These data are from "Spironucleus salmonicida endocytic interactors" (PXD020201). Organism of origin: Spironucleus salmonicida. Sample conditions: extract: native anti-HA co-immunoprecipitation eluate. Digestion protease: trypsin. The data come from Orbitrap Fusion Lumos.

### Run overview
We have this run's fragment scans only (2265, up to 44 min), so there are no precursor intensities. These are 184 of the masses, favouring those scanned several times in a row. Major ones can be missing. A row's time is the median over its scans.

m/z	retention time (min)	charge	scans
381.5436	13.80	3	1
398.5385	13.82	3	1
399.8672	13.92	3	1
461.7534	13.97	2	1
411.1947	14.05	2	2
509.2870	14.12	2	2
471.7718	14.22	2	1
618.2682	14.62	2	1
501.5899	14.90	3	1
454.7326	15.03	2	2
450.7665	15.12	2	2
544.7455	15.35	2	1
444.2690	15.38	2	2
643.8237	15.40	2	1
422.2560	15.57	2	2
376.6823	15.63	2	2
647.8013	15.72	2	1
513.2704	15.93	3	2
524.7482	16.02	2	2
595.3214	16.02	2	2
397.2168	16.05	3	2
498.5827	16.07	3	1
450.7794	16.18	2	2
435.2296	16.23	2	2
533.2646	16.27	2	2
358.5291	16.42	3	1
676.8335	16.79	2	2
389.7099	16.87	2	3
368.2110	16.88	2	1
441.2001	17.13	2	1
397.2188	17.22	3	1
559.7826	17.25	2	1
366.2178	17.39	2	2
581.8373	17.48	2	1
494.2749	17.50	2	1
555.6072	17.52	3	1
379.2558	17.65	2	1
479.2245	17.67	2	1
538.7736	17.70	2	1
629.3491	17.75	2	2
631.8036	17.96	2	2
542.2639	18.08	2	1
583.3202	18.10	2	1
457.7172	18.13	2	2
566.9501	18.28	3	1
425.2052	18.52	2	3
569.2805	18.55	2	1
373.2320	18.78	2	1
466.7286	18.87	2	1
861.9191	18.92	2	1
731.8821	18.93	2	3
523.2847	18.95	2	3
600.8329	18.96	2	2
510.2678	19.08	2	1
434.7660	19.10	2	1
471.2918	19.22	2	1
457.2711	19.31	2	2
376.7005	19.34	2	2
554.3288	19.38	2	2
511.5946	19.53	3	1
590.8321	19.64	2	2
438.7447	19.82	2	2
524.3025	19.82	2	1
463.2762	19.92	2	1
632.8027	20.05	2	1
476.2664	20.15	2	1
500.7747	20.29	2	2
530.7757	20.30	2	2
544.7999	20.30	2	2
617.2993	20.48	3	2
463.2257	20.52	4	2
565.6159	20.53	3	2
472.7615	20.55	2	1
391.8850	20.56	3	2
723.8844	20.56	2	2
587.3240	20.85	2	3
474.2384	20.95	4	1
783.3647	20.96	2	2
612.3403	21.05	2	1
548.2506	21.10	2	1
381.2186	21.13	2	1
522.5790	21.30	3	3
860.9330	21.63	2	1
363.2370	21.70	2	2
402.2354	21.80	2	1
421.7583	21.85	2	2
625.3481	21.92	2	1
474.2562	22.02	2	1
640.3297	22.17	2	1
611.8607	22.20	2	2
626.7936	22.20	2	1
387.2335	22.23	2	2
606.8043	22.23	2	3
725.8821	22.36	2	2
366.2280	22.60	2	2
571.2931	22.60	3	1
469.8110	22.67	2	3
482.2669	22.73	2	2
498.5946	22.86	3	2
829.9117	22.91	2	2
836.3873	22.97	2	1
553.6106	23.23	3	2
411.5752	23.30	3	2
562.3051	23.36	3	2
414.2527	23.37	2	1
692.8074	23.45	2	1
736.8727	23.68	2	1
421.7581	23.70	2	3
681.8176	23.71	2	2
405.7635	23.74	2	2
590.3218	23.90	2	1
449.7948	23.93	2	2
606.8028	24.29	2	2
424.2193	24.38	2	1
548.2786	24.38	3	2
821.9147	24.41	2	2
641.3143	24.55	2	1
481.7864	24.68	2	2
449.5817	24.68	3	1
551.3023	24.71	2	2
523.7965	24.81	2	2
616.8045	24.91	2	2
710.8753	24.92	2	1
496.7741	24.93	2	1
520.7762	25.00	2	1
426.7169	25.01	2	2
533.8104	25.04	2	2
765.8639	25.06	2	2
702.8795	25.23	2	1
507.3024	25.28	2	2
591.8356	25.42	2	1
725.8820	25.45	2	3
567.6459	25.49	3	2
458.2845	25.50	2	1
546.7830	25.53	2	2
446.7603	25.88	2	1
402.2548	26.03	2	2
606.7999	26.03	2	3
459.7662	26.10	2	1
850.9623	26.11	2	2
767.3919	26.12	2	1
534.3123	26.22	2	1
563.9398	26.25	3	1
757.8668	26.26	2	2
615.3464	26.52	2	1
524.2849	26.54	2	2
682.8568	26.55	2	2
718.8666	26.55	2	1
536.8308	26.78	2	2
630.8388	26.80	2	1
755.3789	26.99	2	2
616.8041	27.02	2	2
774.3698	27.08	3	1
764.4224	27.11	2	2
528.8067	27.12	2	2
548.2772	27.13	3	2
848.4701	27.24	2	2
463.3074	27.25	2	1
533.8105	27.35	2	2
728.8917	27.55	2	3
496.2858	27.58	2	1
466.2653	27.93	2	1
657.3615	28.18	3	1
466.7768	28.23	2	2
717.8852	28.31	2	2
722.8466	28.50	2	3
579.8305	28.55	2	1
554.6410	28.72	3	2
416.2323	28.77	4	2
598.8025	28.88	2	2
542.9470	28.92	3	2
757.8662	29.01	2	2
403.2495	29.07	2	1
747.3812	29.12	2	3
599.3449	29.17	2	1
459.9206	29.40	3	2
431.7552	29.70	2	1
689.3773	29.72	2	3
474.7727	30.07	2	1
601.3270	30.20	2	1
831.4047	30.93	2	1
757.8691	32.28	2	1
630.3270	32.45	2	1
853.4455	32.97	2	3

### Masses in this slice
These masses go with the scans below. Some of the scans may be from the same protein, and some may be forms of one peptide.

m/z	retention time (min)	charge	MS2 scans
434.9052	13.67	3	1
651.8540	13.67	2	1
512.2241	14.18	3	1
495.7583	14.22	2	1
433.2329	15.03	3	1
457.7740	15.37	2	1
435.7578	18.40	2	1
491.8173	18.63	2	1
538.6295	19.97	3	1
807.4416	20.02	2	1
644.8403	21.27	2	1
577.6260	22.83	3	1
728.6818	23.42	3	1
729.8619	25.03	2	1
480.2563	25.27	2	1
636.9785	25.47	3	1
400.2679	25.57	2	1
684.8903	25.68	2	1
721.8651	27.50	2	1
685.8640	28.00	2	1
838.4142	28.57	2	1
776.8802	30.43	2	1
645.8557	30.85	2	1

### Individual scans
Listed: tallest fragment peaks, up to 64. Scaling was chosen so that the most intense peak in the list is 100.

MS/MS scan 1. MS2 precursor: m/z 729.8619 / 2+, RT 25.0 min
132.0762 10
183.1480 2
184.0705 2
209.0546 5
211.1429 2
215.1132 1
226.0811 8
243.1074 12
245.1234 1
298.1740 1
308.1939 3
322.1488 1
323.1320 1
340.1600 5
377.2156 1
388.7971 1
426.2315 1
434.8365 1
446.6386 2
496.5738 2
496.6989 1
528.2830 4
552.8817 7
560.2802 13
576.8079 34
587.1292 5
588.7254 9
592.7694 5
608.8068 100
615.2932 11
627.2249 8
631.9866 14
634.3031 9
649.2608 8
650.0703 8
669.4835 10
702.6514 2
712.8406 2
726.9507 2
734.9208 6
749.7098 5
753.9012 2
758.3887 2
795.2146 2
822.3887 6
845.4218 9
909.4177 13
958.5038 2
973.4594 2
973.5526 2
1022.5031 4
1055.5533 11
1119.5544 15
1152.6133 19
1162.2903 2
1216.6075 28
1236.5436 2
Candidates, best first:
1. NQPPLSGAVM(ox)WSR (0.90)
Protein: Dynein heavy chain (SS50377_12114, V6LU11)
Peak assignments: 822.3887 y7; 909.4177 y8; 1022.5031 y9; 1119.5544 y10; 560.2802 y10²⁺; 1216.6075 y11; 608.8068 y11²⁺; 243.1074 b2; 340.1600 b3; 245.1234 y2-NH3; 758.3887 y7-CH4SO; 845.4218 y8-CH4SO; 958.5038 y9-CH4SO; 1055.5533 y10-CH4SO; 528.2830 y10-CH4SO²⁺; 1152.6133 y11-CH4SO; 576.8079 y11-CH4SO²⁺; 226.0811 b2-NH3; 322.1488 b3-H2O; 323.1320 b3-NH3; 215.1132 a2; 183.1480 int(PL-CO); 211.1429 int(PL); 298.1740 int(PLS); 308.1939 int(PPL); 426.2315 int(PLSGA)

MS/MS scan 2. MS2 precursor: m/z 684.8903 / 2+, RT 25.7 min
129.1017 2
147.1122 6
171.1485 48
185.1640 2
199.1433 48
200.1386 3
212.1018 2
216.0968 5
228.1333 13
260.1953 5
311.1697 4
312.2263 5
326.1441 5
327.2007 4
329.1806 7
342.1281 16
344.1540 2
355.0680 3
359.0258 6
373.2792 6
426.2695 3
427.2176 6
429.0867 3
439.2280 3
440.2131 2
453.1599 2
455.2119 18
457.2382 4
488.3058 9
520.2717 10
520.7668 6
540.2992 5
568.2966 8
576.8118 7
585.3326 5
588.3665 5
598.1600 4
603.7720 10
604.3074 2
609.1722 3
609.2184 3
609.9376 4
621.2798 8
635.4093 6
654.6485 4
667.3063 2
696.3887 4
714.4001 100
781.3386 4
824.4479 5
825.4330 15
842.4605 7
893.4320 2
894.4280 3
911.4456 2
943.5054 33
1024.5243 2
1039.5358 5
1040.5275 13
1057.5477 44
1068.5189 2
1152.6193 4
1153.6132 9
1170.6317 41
Candidates, best first:
1. VVINTQPEDIIK (0.99)
Protein: Dynein heavy chain (SS50377_12114, V6LU11)
Peak assignments: 147.1122 y1; 260.1953 y2; 373.2792 y3; 488.3058 y4; 714.4001 y6; 842.4605 y7; 943.5054 y8; 1057.5477 y9; 1170.6317 y10; 199.1433 b2; 312.2263 b3; 426.2695 b4; 129.1017 y1-H2O; 696.3887 y6-H2O; 824.4479 y7-H2O; 825.4330 y7-NH3; 1039.5358 y9-H2O; 1040.5275 y9-NH3; 520.2717 y9-H2O²⁺; 520.7668 y9-NH3²⁺; 1152.6193 y10-H2O; 1153.6132 y10-NH3; 576.8118 y10-H2O²⁺; 171.1485 a2; 200.1386 int(IN-CO); 216.0968 int(NT); 228.1333 int(IN); 311.1697 int(INT-H2O); 326.1441 int(NTQ-H2O); 327.2007 int(VIN); 329.1806 int(INT); 342.1281 int(PED); 344.1540 int(NTQ); 455.2119 int(PEDI); 457.2382 int(INTQ); 568.2966 int(PEDII)

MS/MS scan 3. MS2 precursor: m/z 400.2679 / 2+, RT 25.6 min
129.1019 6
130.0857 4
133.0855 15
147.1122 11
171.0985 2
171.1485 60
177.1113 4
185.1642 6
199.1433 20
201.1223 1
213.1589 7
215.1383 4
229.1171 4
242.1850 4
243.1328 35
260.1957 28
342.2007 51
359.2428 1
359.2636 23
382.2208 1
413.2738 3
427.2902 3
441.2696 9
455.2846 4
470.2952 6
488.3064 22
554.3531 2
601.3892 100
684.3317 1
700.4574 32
Candidates, best first:
1. VVIEVLK (0.99)
Protein: Dynein heavy chain (SS50377_12114, V6LU11)
Peak assignments: 147.1122 y1; 260.1957 y2; 359.2636 y3; 488.3064 y4; 601.3892 y5; 700.4574 y6; 199.1433 b2; 441.2696 b4; 129.1019 y1-H2O; 130.0857 y1-NH3; 242.1850 y2-H2O; 470.2952 y4-H2O; 171.1485 a2; 413.2738 a4; 185.1642 int(VI-CO); 201.1223 int(EV-CO); 213.1589 int(VI); 215.1383 int(IE-CO); 229.1171 int(EV); 243.1328 int(IE); 342.2007 int(VIE); 455.2846 int(IEVL)

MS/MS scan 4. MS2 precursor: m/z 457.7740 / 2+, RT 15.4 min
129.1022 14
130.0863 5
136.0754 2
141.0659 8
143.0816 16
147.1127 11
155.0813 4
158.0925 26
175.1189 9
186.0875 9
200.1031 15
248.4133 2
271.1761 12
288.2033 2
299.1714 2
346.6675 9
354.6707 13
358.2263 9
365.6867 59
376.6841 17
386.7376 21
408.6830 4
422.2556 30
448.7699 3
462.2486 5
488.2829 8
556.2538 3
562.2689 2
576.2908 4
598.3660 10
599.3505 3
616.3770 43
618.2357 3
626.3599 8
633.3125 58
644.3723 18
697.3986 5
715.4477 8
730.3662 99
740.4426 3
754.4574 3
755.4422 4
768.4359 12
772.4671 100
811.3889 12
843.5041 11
Candidates, best first:
1. AAGVARLEK (0.90)
Protein: Dynein heavy chain (SS50377_12114, V6LU11)
Peak assignments: 147.1127 y1; 616.3770 y5; 715.4477 y6; 358.2263 y6²⁺; 772.4671 y7; 386.7376 y7²⁺; 843.5041 y8; 422.2556 y8²⁺; 143.0816 b2; 200.1031 b3; 299.1714 b4; 768.4359 b8; 129.1022 y1-H2O; 130.0863 y1-NH3; 598.3660 y5-H2O; 599.3505 y5-NH3; 754.4574 y7-H2O; 755.4422 y7-NH3; 271.1761 a4; 740.4426 a8; 448.7699 precursor-H2O²⁺

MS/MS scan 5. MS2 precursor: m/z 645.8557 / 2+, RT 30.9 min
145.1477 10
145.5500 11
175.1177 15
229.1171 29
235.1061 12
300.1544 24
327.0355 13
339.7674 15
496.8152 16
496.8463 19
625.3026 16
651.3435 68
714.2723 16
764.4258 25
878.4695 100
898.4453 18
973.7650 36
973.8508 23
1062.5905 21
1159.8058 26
Candidates, best first:
1. LDALNIAYLER (0.99)
Protein: Dynein heavy chain (SS50377_12114, V6LU11)
Peak assignments: 175.1177 y1; 651.3435 y5; 764.4258 y6; 878.4695 y7; 1062.5905 y9; 229.1171 b2; 300.1544 b3; 235.1061 int(AY)

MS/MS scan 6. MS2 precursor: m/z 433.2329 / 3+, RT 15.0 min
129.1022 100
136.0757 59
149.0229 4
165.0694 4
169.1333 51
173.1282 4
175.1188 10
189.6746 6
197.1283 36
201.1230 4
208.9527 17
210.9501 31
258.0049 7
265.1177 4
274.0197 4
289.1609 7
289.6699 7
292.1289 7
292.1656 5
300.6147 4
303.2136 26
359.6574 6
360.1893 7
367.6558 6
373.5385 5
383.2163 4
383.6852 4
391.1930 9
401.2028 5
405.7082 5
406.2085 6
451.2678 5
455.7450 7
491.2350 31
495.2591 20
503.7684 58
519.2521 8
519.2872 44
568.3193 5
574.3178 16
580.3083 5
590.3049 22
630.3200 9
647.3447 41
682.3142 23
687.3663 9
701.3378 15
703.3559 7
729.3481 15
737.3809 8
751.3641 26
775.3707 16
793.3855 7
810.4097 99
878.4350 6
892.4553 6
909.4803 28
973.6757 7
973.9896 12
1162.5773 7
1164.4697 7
Candidates, best first:
1. YKPVYQTDRK (0.99)
Protein: Dynein heavy chain (SS50377_12114, V6LU11)
Peak assignments: 303.2136 y2; 519.2872 y4; 647.3447 y5; 810.4097 y6; 405.7082 y6²⁺; 909.4803 y7; 503.7684 y8²⁺; 292.1656 b2; 129.1022 y1-H2O; 630.3200 y5-NH3; 793.3855 y6-NH3; 892.4553 y7-NH3; 495.2591 y8-NH3²⁺; 360.1893 int(PVY); 136.0757 imm Y

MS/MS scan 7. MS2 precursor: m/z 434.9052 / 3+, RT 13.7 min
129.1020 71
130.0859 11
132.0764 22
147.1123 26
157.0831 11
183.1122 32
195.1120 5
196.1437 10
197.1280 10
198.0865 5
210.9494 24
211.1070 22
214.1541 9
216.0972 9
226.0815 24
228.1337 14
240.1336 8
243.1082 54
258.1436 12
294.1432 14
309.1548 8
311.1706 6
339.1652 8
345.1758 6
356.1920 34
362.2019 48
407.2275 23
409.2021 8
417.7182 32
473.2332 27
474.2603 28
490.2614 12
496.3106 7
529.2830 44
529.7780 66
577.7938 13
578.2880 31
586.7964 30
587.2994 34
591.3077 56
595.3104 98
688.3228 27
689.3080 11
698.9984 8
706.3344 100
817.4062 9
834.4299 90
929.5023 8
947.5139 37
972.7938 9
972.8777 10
Candidates, best first:
1. LNQIKDTQSQK (0.99)
Protein: Dynein heavy chain (SS50377_12114, V6LU11)
Peak assignments: 147.1123 y1; 362.2019 y3; 490.2614 y4; 591.3077 y5; 706.3344 y6; 834.4299 y7; 417.7182 y7²⁺; 947.5139 y8; 474.2603 y8²⁺; 595.3104 y10²⁺; 228.1337 b2; 356.1920 b3; 407.2275 b7²⁺; 129.1020 y1-H2O; 130.0859 y1-NH3; 258.1436 y2-NH3; 345.1758 y3-NH3; 473.2332 y4-NH3; 688.3228 y6-H2O; 689.3080 y6-NH3; 817.4062 y7-NH3; 409.2021 y7-NH3²⁺; 929.5023 y8-H2O; 529.2830 y9-H2O²⁺; 529.7780 y9-NH3²⁺; 586.7964 y10-NH3²⁺; 211.1070 b2-NH3; 339.1652 b3-NH3; 198.0865 int(QS-H2O); 216.0972 int(QS); 243.1082 int(NQ); 587.2994 y10-NH3²⁺ M+1

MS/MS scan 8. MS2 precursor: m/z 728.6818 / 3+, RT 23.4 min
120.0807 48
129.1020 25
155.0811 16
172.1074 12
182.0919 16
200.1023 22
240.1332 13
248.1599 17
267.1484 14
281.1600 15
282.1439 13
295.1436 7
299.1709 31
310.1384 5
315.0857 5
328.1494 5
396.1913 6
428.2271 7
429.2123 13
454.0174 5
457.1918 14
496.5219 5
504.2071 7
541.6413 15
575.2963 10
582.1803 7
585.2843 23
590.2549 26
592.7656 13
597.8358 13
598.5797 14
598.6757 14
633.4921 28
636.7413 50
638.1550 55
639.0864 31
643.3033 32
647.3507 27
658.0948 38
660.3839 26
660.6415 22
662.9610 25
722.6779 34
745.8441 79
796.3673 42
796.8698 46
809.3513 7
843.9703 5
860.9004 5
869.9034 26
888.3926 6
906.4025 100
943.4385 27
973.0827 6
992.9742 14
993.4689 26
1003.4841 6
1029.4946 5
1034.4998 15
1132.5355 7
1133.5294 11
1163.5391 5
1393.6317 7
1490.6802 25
Candidates, best first:
1. QAVFFTPTEEKPSSEEETK (0.99)
Protein: Dynein heavy chain (SS50377_12114, V6LU11)
Peak assignments: 248.1599 y2; 809.3513 y7; 906.4025 y8; 1034.4998 y9; 1163.5391 y10; 1393.6317 y12; 1490.6802 y13; 745.8441 y13²⁺; 796.3673 y14²⁺; 869.9034 y15²⁺; 943.4385 y16²⁺; 992.9742 y17²⁺; 200.1023 b2; 299.1709 b3; 129.1020 y1-H2O; 888.3926 y8-H2O; 860.9004 y15-H2O²⁺; 182.0919 b2-H2O; 281.1600 b3-H2O; 282.1439 b3-NH3; 428.2271 b4-H2O; 429.2123 b4-NH3; 575.2963 b5-H2O; 1003.4841 b9-H2O; 1132.5355 b10-H2O; 172.1074 a2; 722.6779 precursor-H2O³⁺; 267.1484 int(FF-CO); 295.1436 int(FF); 310.1384 int(PTE-H2O); 328.1494 int(PTE); 396.1913 int(FFT); 457.1918 int(PTEE); 585.2843 int(PTEEK); 120.0807 imm F; 796.8698 y14²⁺ M+1; 993.4689 y17²⁺ M+1

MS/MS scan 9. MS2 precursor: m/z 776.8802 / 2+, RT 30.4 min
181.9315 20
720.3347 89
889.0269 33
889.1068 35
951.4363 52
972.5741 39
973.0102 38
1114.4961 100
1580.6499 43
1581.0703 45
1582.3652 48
Candidates, best first:
1. IPDIYDFNDAIEK (0.90)
Protein: Dynein heavy chain (SS50377_12114, V6LU11)
Peak assignments: 951.4363 y8; 1114.4961 y9; 720.3347 y12²⁺

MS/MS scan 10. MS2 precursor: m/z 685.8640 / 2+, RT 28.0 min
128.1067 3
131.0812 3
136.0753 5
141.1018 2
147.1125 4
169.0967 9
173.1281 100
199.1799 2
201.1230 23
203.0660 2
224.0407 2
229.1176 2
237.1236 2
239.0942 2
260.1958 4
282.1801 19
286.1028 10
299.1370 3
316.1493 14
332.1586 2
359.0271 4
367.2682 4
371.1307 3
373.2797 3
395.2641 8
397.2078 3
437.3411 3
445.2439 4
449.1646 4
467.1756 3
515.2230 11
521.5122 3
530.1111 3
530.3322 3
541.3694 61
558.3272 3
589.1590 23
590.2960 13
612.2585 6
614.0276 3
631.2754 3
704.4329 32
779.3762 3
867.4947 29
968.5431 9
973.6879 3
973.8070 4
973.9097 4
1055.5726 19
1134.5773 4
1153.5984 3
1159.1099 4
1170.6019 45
Candidates, best first:
1. SIDSTYYPALIK (0.99)
Protein: Dynein heavy chain (SS50377_12114, V6LU11)
Peak assignments: 147.1125 y1; 260.1958 y2; 373.2797 y3; 541.3694 y5; 704.4329 y6; 867.4947 y7; 968.5431 y8; 1055.5726 y9; 1170.6019 y10; 201.1230 b2; 316.1493 b3; 173.1281 a2; 141.1018 int(PA-CO); 169.0967 int(PA); 203.0660 int(DS); 229.1176 int(ID); 282.1801 int(PAL); 332.1586 int(YPA); 395.2641 int(PALI); 445.2439 int(YPAL); 467.1756 int(DSTY); 136.0753 imm Y

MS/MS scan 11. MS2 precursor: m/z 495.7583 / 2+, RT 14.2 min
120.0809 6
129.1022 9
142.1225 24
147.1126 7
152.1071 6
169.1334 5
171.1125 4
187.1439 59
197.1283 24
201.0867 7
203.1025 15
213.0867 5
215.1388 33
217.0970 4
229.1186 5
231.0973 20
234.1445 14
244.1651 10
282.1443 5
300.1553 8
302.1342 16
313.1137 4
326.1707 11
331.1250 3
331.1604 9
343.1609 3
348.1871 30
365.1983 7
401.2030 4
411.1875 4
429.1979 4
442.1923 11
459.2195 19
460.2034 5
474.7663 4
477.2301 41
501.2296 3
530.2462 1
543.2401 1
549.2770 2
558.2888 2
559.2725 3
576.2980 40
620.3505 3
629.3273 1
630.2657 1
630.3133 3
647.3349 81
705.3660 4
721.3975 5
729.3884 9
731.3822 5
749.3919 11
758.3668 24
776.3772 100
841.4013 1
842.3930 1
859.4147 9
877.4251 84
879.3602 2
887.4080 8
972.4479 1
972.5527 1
Candidates, best first:
1. ITEAVENSK (0.99)
Protein: Dynein heavy chain (SS50377_12114, V6LU11)
Peak assignments: 147.1126 y1; 234.1445 y2; 348.1871 y3; 477.2301 y4; 576.2980 y5; 647.3349 y6; 776.3772 y7; 877.4251 y8; 215.1388 b2; 129.1022 y1-H2O; 331.1604 y3-NH3; 459.2195 y4-H2O; 460.2034 y4-NH3; 558.2888 y5-H2O; 559.2725 y5-NH3; 629.3273 y6-H2O; 630.3133 y6-NH3; 758.3668 y7-H2O; 859.4147 y8-H2O; 197.1283 b2-H2O; 326.1707 b3-H2O; 187.1439 a2; 171.1125 int(AV); 201.0867 int(EA); 203.1025 int(TE-CO); 213.0867 int(TE-H2O); 229.1186 int(VE); 231.0973 int(TE); 282.1443 int(EAV-H2O); 300.1553 int(EAV); 302.1342 int(TEA); 313.1137 int(ENS-H2O); 331.1250 int(ENS); 343.1609 int(VEN); 401.2030 int(TEAV); 429.1979 int(EAVE)

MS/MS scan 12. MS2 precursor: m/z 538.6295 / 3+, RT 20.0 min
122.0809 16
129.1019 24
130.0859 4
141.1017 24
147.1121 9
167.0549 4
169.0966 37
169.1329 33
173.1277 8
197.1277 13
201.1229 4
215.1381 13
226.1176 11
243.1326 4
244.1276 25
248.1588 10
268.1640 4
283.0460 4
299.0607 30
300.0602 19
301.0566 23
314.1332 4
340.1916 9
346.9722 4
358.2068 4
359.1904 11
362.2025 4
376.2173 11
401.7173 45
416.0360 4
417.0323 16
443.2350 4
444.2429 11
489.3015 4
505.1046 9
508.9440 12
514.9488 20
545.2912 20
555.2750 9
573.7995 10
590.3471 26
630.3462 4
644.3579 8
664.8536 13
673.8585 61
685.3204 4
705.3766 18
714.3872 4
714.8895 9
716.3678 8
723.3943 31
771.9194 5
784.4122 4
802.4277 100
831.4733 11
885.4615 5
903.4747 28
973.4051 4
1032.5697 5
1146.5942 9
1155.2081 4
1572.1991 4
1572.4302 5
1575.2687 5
Candidates, best first:
1. APVSLDKTPDTIQTK (0.99)
Protein: Dynein heavy chain (SS50377_12114, V6LU11)
Peak assignments: 147.1121 y1; 248.1588 y2; 376.2173 y3; 489.3015 y4; 590.3471 y5; 705.3766 y6; 802.4277 y7; 401.7173 y7²⁺; 903.4747 y8; 1146.5942 y10; 573.7995 y10²⁺; 630.3462 y11²⁺; 673.8585 y12²⁺; 723.3943 y13²⁺; 771.9194 y14²⁺; 514.9488 y14³⁺; 169.0966 b2; 268.1640 b3; 129.1019 y1-H2O; 130.0859 y1-NH3; 358.2068 y3-H2O; 359.1904 y3-NH3; 784.4122 y7-H2O; 885.4615 y8-H2O; 443.2350 y8-H2O²⁺; 664.8536 y12-H2O²⁺; 714.3872 y13-H2O²⁺; 141.1017 a2; 169.1329 int(PV-CO); 173.1277 int(SL-CO); 197.1277 int(PV); 201.1229 int(SL); 215.1381 int(TI); 244.1276 int(DK); 314.1332 int(TPD); 444.2429 int(SLDK); 555.2750 int(PDTIQ)

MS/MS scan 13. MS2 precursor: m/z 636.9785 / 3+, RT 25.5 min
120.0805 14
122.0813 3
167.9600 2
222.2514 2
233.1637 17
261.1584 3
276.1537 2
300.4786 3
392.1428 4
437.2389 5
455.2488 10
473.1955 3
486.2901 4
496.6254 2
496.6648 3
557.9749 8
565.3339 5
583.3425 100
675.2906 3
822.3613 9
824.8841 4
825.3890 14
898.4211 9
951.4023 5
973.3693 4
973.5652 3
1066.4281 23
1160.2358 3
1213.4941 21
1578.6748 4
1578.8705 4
Candidates, best first:
1. IFDEFTTNKDDPPLEK (0.90)
Protein: Dynein heavy chain (SS50377_12114, V6LU11)
Peak assignments: 276.1537 y2; 486.2901 y4; 583.3425 y5; 824.8841 y14²⁺; 898.4211 y15²⁺; 261.1584 b2; 565.3339 y5-H2O; 951.4023 b8-NH3; 233.1637 a2; 392.1428 int(FDE); 437.2389 int(PPLE); 473.1955 int(NKDD); 120.0805 imm F

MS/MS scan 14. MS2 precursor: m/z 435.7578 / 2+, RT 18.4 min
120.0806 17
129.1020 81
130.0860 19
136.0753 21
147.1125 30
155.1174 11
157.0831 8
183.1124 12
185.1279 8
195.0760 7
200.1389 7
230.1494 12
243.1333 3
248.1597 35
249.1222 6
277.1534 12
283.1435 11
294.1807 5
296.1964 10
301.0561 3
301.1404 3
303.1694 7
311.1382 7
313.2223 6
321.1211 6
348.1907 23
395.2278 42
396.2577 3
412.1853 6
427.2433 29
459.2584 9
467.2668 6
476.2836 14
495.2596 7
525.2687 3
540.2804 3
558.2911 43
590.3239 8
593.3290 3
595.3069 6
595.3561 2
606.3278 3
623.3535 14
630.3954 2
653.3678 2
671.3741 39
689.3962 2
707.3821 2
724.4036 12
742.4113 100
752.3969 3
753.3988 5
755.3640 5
Candidates, best first:
1. KAIYFTK (0.99)
Protein: Dynein heavy chain (SS50377_12114, V6LU11)
Peak assignments: 147.1125 y1; 248.1597 y2; 395.2278 y3; 558.2911 y4; 671.3741 y5; 742.4113 y6; 200.1389 b2; 313.2223 b3; 476.2836 b4; 623.3535 b5; 724.4036 b6; 129.1020 y1-H2O; 130.0860 y1-NH3; 230.1494 y2-H2O; 540.2804 y4-H2O; 653.3678 y5-H2O; 183.1124 b2-NH3; 296.1964 b3-NH3; 459.2584 b4-NH3; 606.3278 b5-NH3; 595.3561 a5; 427.2433 precursor-NH3²⁺; 185.1279 int(AI); 249.1222 int(FT); 277.1534 int(IY); 283.1435 int(YF-CO); 311.1382 int(YF); 348.1907 int(AIY); 412.1853 int(YFT); 495.2596 int(AIYF); 525.2687 int(IYFT); 120.0806 imm F; 136.0753 imm Y

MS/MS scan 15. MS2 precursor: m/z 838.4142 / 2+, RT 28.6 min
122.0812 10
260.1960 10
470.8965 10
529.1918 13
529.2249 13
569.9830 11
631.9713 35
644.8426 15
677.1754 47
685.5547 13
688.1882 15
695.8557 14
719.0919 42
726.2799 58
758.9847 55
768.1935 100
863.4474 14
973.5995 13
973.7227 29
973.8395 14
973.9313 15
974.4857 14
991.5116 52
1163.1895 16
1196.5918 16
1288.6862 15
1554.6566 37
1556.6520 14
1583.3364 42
Candidates, best first:
1. TDNGPTVQTIEMELK (0.90)
Protein: Dynein heavy chain (SS50377_12114, V6LU11)
Peak assignments: 260.1960 y2; 863.4474 y7; 991.5116 y8; 1288.6862 y11; 644.8426 y11²⁺; 974.4857 y8-NH3

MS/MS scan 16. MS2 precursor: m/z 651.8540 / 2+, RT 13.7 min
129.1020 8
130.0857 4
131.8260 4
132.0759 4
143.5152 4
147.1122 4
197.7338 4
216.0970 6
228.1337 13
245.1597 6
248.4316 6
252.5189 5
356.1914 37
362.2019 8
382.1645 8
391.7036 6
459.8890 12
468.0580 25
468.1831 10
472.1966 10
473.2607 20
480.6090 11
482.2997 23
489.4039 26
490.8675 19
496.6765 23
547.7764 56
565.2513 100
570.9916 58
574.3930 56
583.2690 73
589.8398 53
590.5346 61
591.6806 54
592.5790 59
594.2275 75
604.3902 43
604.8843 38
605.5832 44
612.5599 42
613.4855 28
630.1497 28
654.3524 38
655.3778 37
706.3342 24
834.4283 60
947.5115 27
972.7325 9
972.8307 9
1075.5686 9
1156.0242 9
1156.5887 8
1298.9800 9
Same neutral mass as scan 7, in a different charge state and at about the same time. The peaks in common include scan 7's b2, b3, y1, y3, y6, y7 and y8.
Candidates, best first:
1. LNQIKDTQSQK (0.90)
Protein: Dynein heavy chain (SS50377_12114, V6LU11)
Peak assignments: 147.1122 y1; 362.2019 y3; 706.3342 y6; 834.4283 y7; 947.5115 y8; 1075.5686 y9; 228.1337 b2; 356.1914 b3; 1156.5887 b10; 129.1020 y1-H2O; 130.0857 y1-NH3

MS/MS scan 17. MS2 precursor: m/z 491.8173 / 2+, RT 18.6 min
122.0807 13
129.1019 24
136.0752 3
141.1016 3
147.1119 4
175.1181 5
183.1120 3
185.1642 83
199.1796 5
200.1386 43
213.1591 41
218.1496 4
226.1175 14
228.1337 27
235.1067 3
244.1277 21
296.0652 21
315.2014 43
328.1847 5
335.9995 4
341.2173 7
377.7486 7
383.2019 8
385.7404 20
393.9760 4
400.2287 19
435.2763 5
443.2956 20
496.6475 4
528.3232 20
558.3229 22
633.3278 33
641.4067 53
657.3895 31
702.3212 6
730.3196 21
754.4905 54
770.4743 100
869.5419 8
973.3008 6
Candidates, best first:
1. IVLVDKPAK (0.99)
Protein: Dynein heavy chain (SS50377_12114, V6LU11)
Peak assignments: 147.1119 y1; 218.1496 y2; 315.2014 y3; 443.2956 y4; 558.3229 y5; 657.3895 y6; 770.4743 y7; 385.7404 y7²⁺; 869.5419 y8; 435.2763 y8²⁺; 213.1591 b2; 129.1019 y1-H2O; 200.1386 y2-H2O; 185.1642 a2; 244.1277 int(DK); 328.1847 int(LVD)

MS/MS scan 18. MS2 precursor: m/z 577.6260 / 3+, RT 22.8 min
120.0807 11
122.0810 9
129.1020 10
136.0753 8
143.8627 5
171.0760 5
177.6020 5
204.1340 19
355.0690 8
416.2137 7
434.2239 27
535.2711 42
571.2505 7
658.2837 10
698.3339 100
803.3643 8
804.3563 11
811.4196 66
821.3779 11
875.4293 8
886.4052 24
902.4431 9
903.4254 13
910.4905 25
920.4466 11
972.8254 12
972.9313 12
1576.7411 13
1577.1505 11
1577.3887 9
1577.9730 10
Candidates, best first:
1. QSDKFSQVIYTTEGK (0.90)
Protein: Dynein heavy chain (SS50377_12114, V6LU11)
Peak assignments: 204.1340 y2; 434.2239 y4; 535.2711 y5; 698.3339 y6; 811.4196 y7; 910.4905 y8; 821.3779 b7; 920.4466 b8; 129.1020 y1-H2O; 416.2137 y4-H2O; 803.3643 b7-H2O; 804.3563 b7-NH3; 902.4431 b8-H2O; 903.4254 b8-NH3; 120.0807 imm F; 136.0753 imm Y

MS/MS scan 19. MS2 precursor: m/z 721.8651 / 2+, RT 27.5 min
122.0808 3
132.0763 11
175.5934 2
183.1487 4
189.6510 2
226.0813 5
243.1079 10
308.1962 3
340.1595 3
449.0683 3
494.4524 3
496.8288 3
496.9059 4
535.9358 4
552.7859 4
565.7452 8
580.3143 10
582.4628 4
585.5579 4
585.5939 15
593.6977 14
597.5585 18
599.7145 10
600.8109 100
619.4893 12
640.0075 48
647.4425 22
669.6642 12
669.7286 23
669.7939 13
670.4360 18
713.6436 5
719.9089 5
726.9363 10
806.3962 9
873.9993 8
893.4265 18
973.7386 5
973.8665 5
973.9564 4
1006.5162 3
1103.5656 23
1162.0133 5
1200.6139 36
Compared with scan 1, the neutral mass is about 15.99 Da lighter. Recurring here: that scan's b2 and b3. Moved by the same mass: that scan's y7 to 806.3962, y8 to 893.4265, y9 to 1006.5162, y10 to 1103.5656, y11 to 1200.6139.
Candidates, best first:
1. NQPPLSGAVMWSR (0.90)
Protein: Dynein heavy chain (SS50377_12114, V6LU11)
Peak assignments: 806.3962 y7; 893.4265 y8; 1006.5162 y9; 1103.5656 y10; 1200.6139 y11; 600.8109 y11²⁺; 243.1079 b2; 340.1595 b3; 226.0813 b2-NH3; 308.1962 int(PPL)

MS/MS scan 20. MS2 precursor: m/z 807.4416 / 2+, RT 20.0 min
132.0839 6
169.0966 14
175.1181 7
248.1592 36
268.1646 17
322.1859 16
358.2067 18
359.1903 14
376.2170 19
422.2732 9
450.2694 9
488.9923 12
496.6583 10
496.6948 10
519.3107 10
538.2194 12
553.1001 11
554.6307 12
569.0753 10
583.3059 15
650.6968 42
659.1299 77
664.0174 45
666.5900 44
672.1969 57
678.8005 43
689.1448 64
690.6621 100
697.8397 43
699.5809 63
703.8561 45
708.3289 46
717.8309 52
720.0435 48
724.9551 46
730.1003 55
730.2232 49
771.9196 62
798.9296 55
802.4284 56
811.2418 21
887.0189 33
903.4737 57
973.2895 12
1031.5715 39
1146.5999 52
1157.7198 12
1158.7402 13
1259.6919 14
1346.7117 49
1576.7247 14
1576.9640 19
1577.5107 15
The same neutral mass as scan 12, in a different charge state and at about the same time. The peaks in common include scan 12's b2, b3, y2, y3, y7, y8, y10 and y14²⁺.
Candidates, best first:
1. APVSLDKTPDTIQTK (0.99)
Protein: Dynein heavy chain (SS50377_12114, V6LU11)
Peak assignments: 248.1592 y2; 376.2170 y3; 802.4284 y7; 903.4737 y8; 1031.5715 y9; 1146.5999 y10; 1346.7117 y12; 771.9196 y14²⁺; 169.0966 b2; 268.1646 b3; 583.3059 b6; 358.2067 y3-H2O; 359.1903 y3-NH3; 450.2694 b5-H2O; 798.9296 precursor-NH3²⁺

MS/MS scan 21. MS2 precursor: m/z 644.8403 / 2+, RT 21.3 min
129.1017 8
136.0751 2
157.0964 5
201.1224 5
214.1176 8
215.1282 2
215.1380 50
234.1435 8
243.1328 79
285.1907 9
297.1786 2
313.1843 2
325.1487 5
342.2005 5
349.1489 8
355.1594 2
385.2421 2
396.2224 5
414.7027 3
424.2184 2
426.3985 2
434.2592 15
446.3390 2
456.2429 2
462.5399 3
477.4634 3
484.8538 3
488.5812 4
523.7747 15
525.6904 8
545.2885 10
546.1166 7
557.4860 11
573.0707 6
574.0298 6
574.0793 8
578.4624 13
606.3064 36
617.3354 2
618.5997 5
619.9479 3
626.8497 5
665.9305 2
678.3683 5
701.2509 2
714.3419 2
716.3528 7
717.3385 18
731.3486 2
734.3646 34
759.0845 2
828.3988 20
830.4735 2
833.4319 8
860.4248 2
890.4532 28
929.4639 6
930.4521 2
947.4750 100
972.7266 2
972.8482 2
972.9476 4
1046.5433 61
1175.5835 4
Candidates, best first:
1. LEVGGVQGDSLSK (0.99)
Protein: Dynein heavy chain (SS50377_12114, V6LU11)
Peak assignments: 234.1435 y2; 434.2592 y4; 606.3064 y6; 734.3646 y7; 833.4319 y8; 890.4532 y9; 947.4750 y10; 1046.5433 y11; 523.7747 y11²⁺; 1175.5835 y12; 243.1328 b2; 342.2005 b3; 456.2429 b5; 129.1017 y1-H2O; 716.3528 y7-H2O; 717.3385 y7-NH3; 929.4639 y10-H2O; 930.4521 y10-NH3; 215.1380 a2; 157.0964 int(VG); 201.1224 int(SL); 214.1176 int(VGG); 313.1843 int(VGGV)

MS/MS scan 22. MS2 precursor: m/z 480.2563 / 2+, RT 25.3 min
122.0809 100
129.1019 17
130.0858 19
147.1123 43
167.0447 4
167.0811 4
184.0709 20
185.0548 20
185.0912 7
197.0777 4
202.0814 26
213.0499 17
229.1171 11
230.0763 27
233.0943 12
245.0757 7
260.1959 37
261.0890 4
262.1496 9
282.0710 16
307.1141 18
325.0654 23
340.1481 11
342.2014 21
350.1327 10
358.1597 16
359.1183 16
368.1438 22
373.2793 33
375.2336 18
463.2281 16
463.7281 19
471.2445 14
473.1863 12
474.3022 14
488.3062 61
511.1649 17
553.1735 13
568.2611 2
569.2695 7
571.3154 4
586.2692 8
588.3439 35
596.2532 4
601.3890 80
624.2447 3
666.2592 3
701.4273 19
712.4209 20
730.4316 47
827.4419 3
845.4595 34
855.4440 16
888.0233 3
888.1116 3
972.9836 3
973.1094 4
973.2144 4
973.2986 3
Candidates, best first:
1. NDELDLIK (0.99)
Protein: Dynein heavy chain (SS50377_12114, V6LU11)
Peak assignments: 147.1123 y1; 260.1959 y2; 373.2793 y3; 488.3062 y4; 601.3890 y5; 730.4316 y6; 845.4595 y7; 230.0763 b2; 359.1183 b3; 129.1019 y1-H2O; 130.0858 y1-NH3; 712.4209 y6-H2O; 827.4419 y7-H2O; 213.0499 b2-NH3; 202.0814 a2; 471.2445 precursor-H2O²⁺; 229.1171 int(LD); 245.0757 int(DE); 340.1481 int(DEL-H2O); 342.2014 int(LDL); 358.1597 int(DEL); 473.1863 int(DELD)

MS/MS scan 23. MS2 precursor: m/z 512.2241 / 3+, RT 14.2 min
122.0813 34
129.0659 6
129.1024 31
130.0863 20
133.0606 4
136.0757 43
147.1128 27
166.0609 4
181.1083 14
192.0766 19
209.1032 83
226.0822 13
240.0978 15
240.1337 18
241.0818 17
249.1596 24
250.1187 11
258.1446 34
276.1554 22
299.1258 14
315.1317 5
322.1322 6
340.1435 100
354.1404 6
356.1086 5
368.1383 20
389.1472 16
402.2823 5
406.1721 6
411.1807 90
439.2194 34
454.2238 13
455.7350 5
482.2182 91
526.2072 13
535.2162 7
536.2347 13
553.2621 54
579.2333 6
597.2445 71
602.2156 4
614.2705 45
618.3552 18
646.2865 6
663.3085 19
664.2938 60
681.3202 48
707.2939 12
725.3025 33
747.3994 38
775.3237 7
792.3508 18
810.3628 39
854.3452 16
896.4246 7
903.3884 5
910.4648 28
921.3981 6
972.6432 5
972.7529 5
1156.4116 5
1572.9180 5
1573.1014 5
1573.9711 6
Candidates, best first:
1. AHMAADQEQNYEK (0.99)
Protein: Dynein heavy chain (SS50377_12114, V6LU11)
Peak assignments: 147.1128 y1; 276.1554 y2; 439.2194 y3; 553.2621 y4; 681.3202 y5; 810.3628 y6; 209.1032 b2; 340.1435 b3; 411.1807 b4; 482.2182 b5; 597.2445 b6; 299.1258 b6²⁺; 725.3025 b7; 854.3452 b8; 129.1024 y1-H2O; 130.0863 y1-NH3; 258.1446 y2-H2O; 536.2347 y4-NH3; 663.3085 y5-H2O; 664.2938 y5-NH3; 792.3508 y6-H2O; 921.3981 y7-NH3; 322.1322 b3-H2O; 579.2333 b6-H2O; 707.2939 b7-H2O; 181.1083 a2; 454.2238 a5; 315.1317 int(ADQ); 389.1472 int(MAAD); 406.1721 int(QNY); 535.2162 int(EQNY); 136.0757 imm Y

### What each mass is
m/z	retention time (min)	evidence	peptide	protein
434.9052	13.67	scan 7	LNQIKDTQSQK	Dynein heavy chain (V6LU11)
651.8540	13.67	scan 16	LNQIKDTQSQK	Dynein heavy chain (V6LU11)
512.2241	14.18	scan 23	AHMAADQEQNYEK	Dynein heavy chain (V6LU11)
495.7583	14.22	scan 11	ITEAVENSK	Dynein heavy chain (V6LU11)
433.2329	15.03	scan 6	YKPVYQTDRK	Dynein heavy chain (V6LU11)
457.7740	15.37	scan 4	AAGVARLEK	Dynein heavy chain (V6LU11)
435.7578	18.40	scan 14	KAIYFTK	Dynein heavy chain (V6LU11)
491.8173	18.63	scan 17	IVLVDKPAK	Dynein heavy chain (V6LU11)
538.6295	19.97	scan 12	APVSLDKTPDTIQTK	Dynein heavy chain (V6LU11)
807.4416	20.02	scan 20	APVSLDKTPDTIQTK	Dynein heavy chain (V6LU11)
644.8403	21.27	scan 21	LEVGGVQGDSLSK	Dynein heavy chain (V6LU11)
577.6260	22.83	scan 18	QSDKFSQVIYTTEGK	Dynein heavy chain (V6LU11)
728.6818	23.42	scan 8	QAVFFTPTEEKPSSEEETK	Dynein heavy chain (V6LU11)
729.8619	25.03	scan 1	NQPPLSGAVM(ox)WSR	Dynein heavy chain (V6LU11)
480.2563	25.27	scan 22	NDELDLIK	Dynein heavy chain (V6LU11)
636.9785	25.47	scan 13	IFDEFTTNKDDPPLEK	Dynein heavy chain (V6LU11)
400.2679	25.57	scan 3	VVIEVLK	Dynein heavy chain (V6LU11)
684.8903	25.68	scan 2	VVINTQPEDIIK	Dynein heavy chain (V6LU11)
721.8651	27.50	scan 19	NQPPLSGAVMWSR	Dynein heavy chain (V6LU11)
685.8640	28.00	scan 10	SIDSTYYPALIK	Dynein heavy chain (V6LU11)
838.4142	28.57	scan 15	TDNGPTVQTIEMELK	Dynein heavy chain (V6LU11)
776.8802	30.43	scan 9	IPDIYDFNDAIEK	Dynein heavy chain (V6LU11)
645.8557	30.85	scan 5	LDALNIAYLER	Dynein heavy chain (V6LU11)

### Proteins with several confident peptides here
- Scans 1, 2, 3, 4, 5, 6, 7, 8, 9, 10, 11, 12, 13, 14, 15, 16, 17, 18, 19, 20, 21, 22 and 23: 20 peptides of Dynein heavy chain (SS50377_12114, V6LU11). These scans cover residues 76-91, 144-158, 220-231, 265-283, 539-551, 655-683, 696-706, 782-789, 924-986, 1148-1170, 1229-1243 and 1247-1259 of its 2296 residues.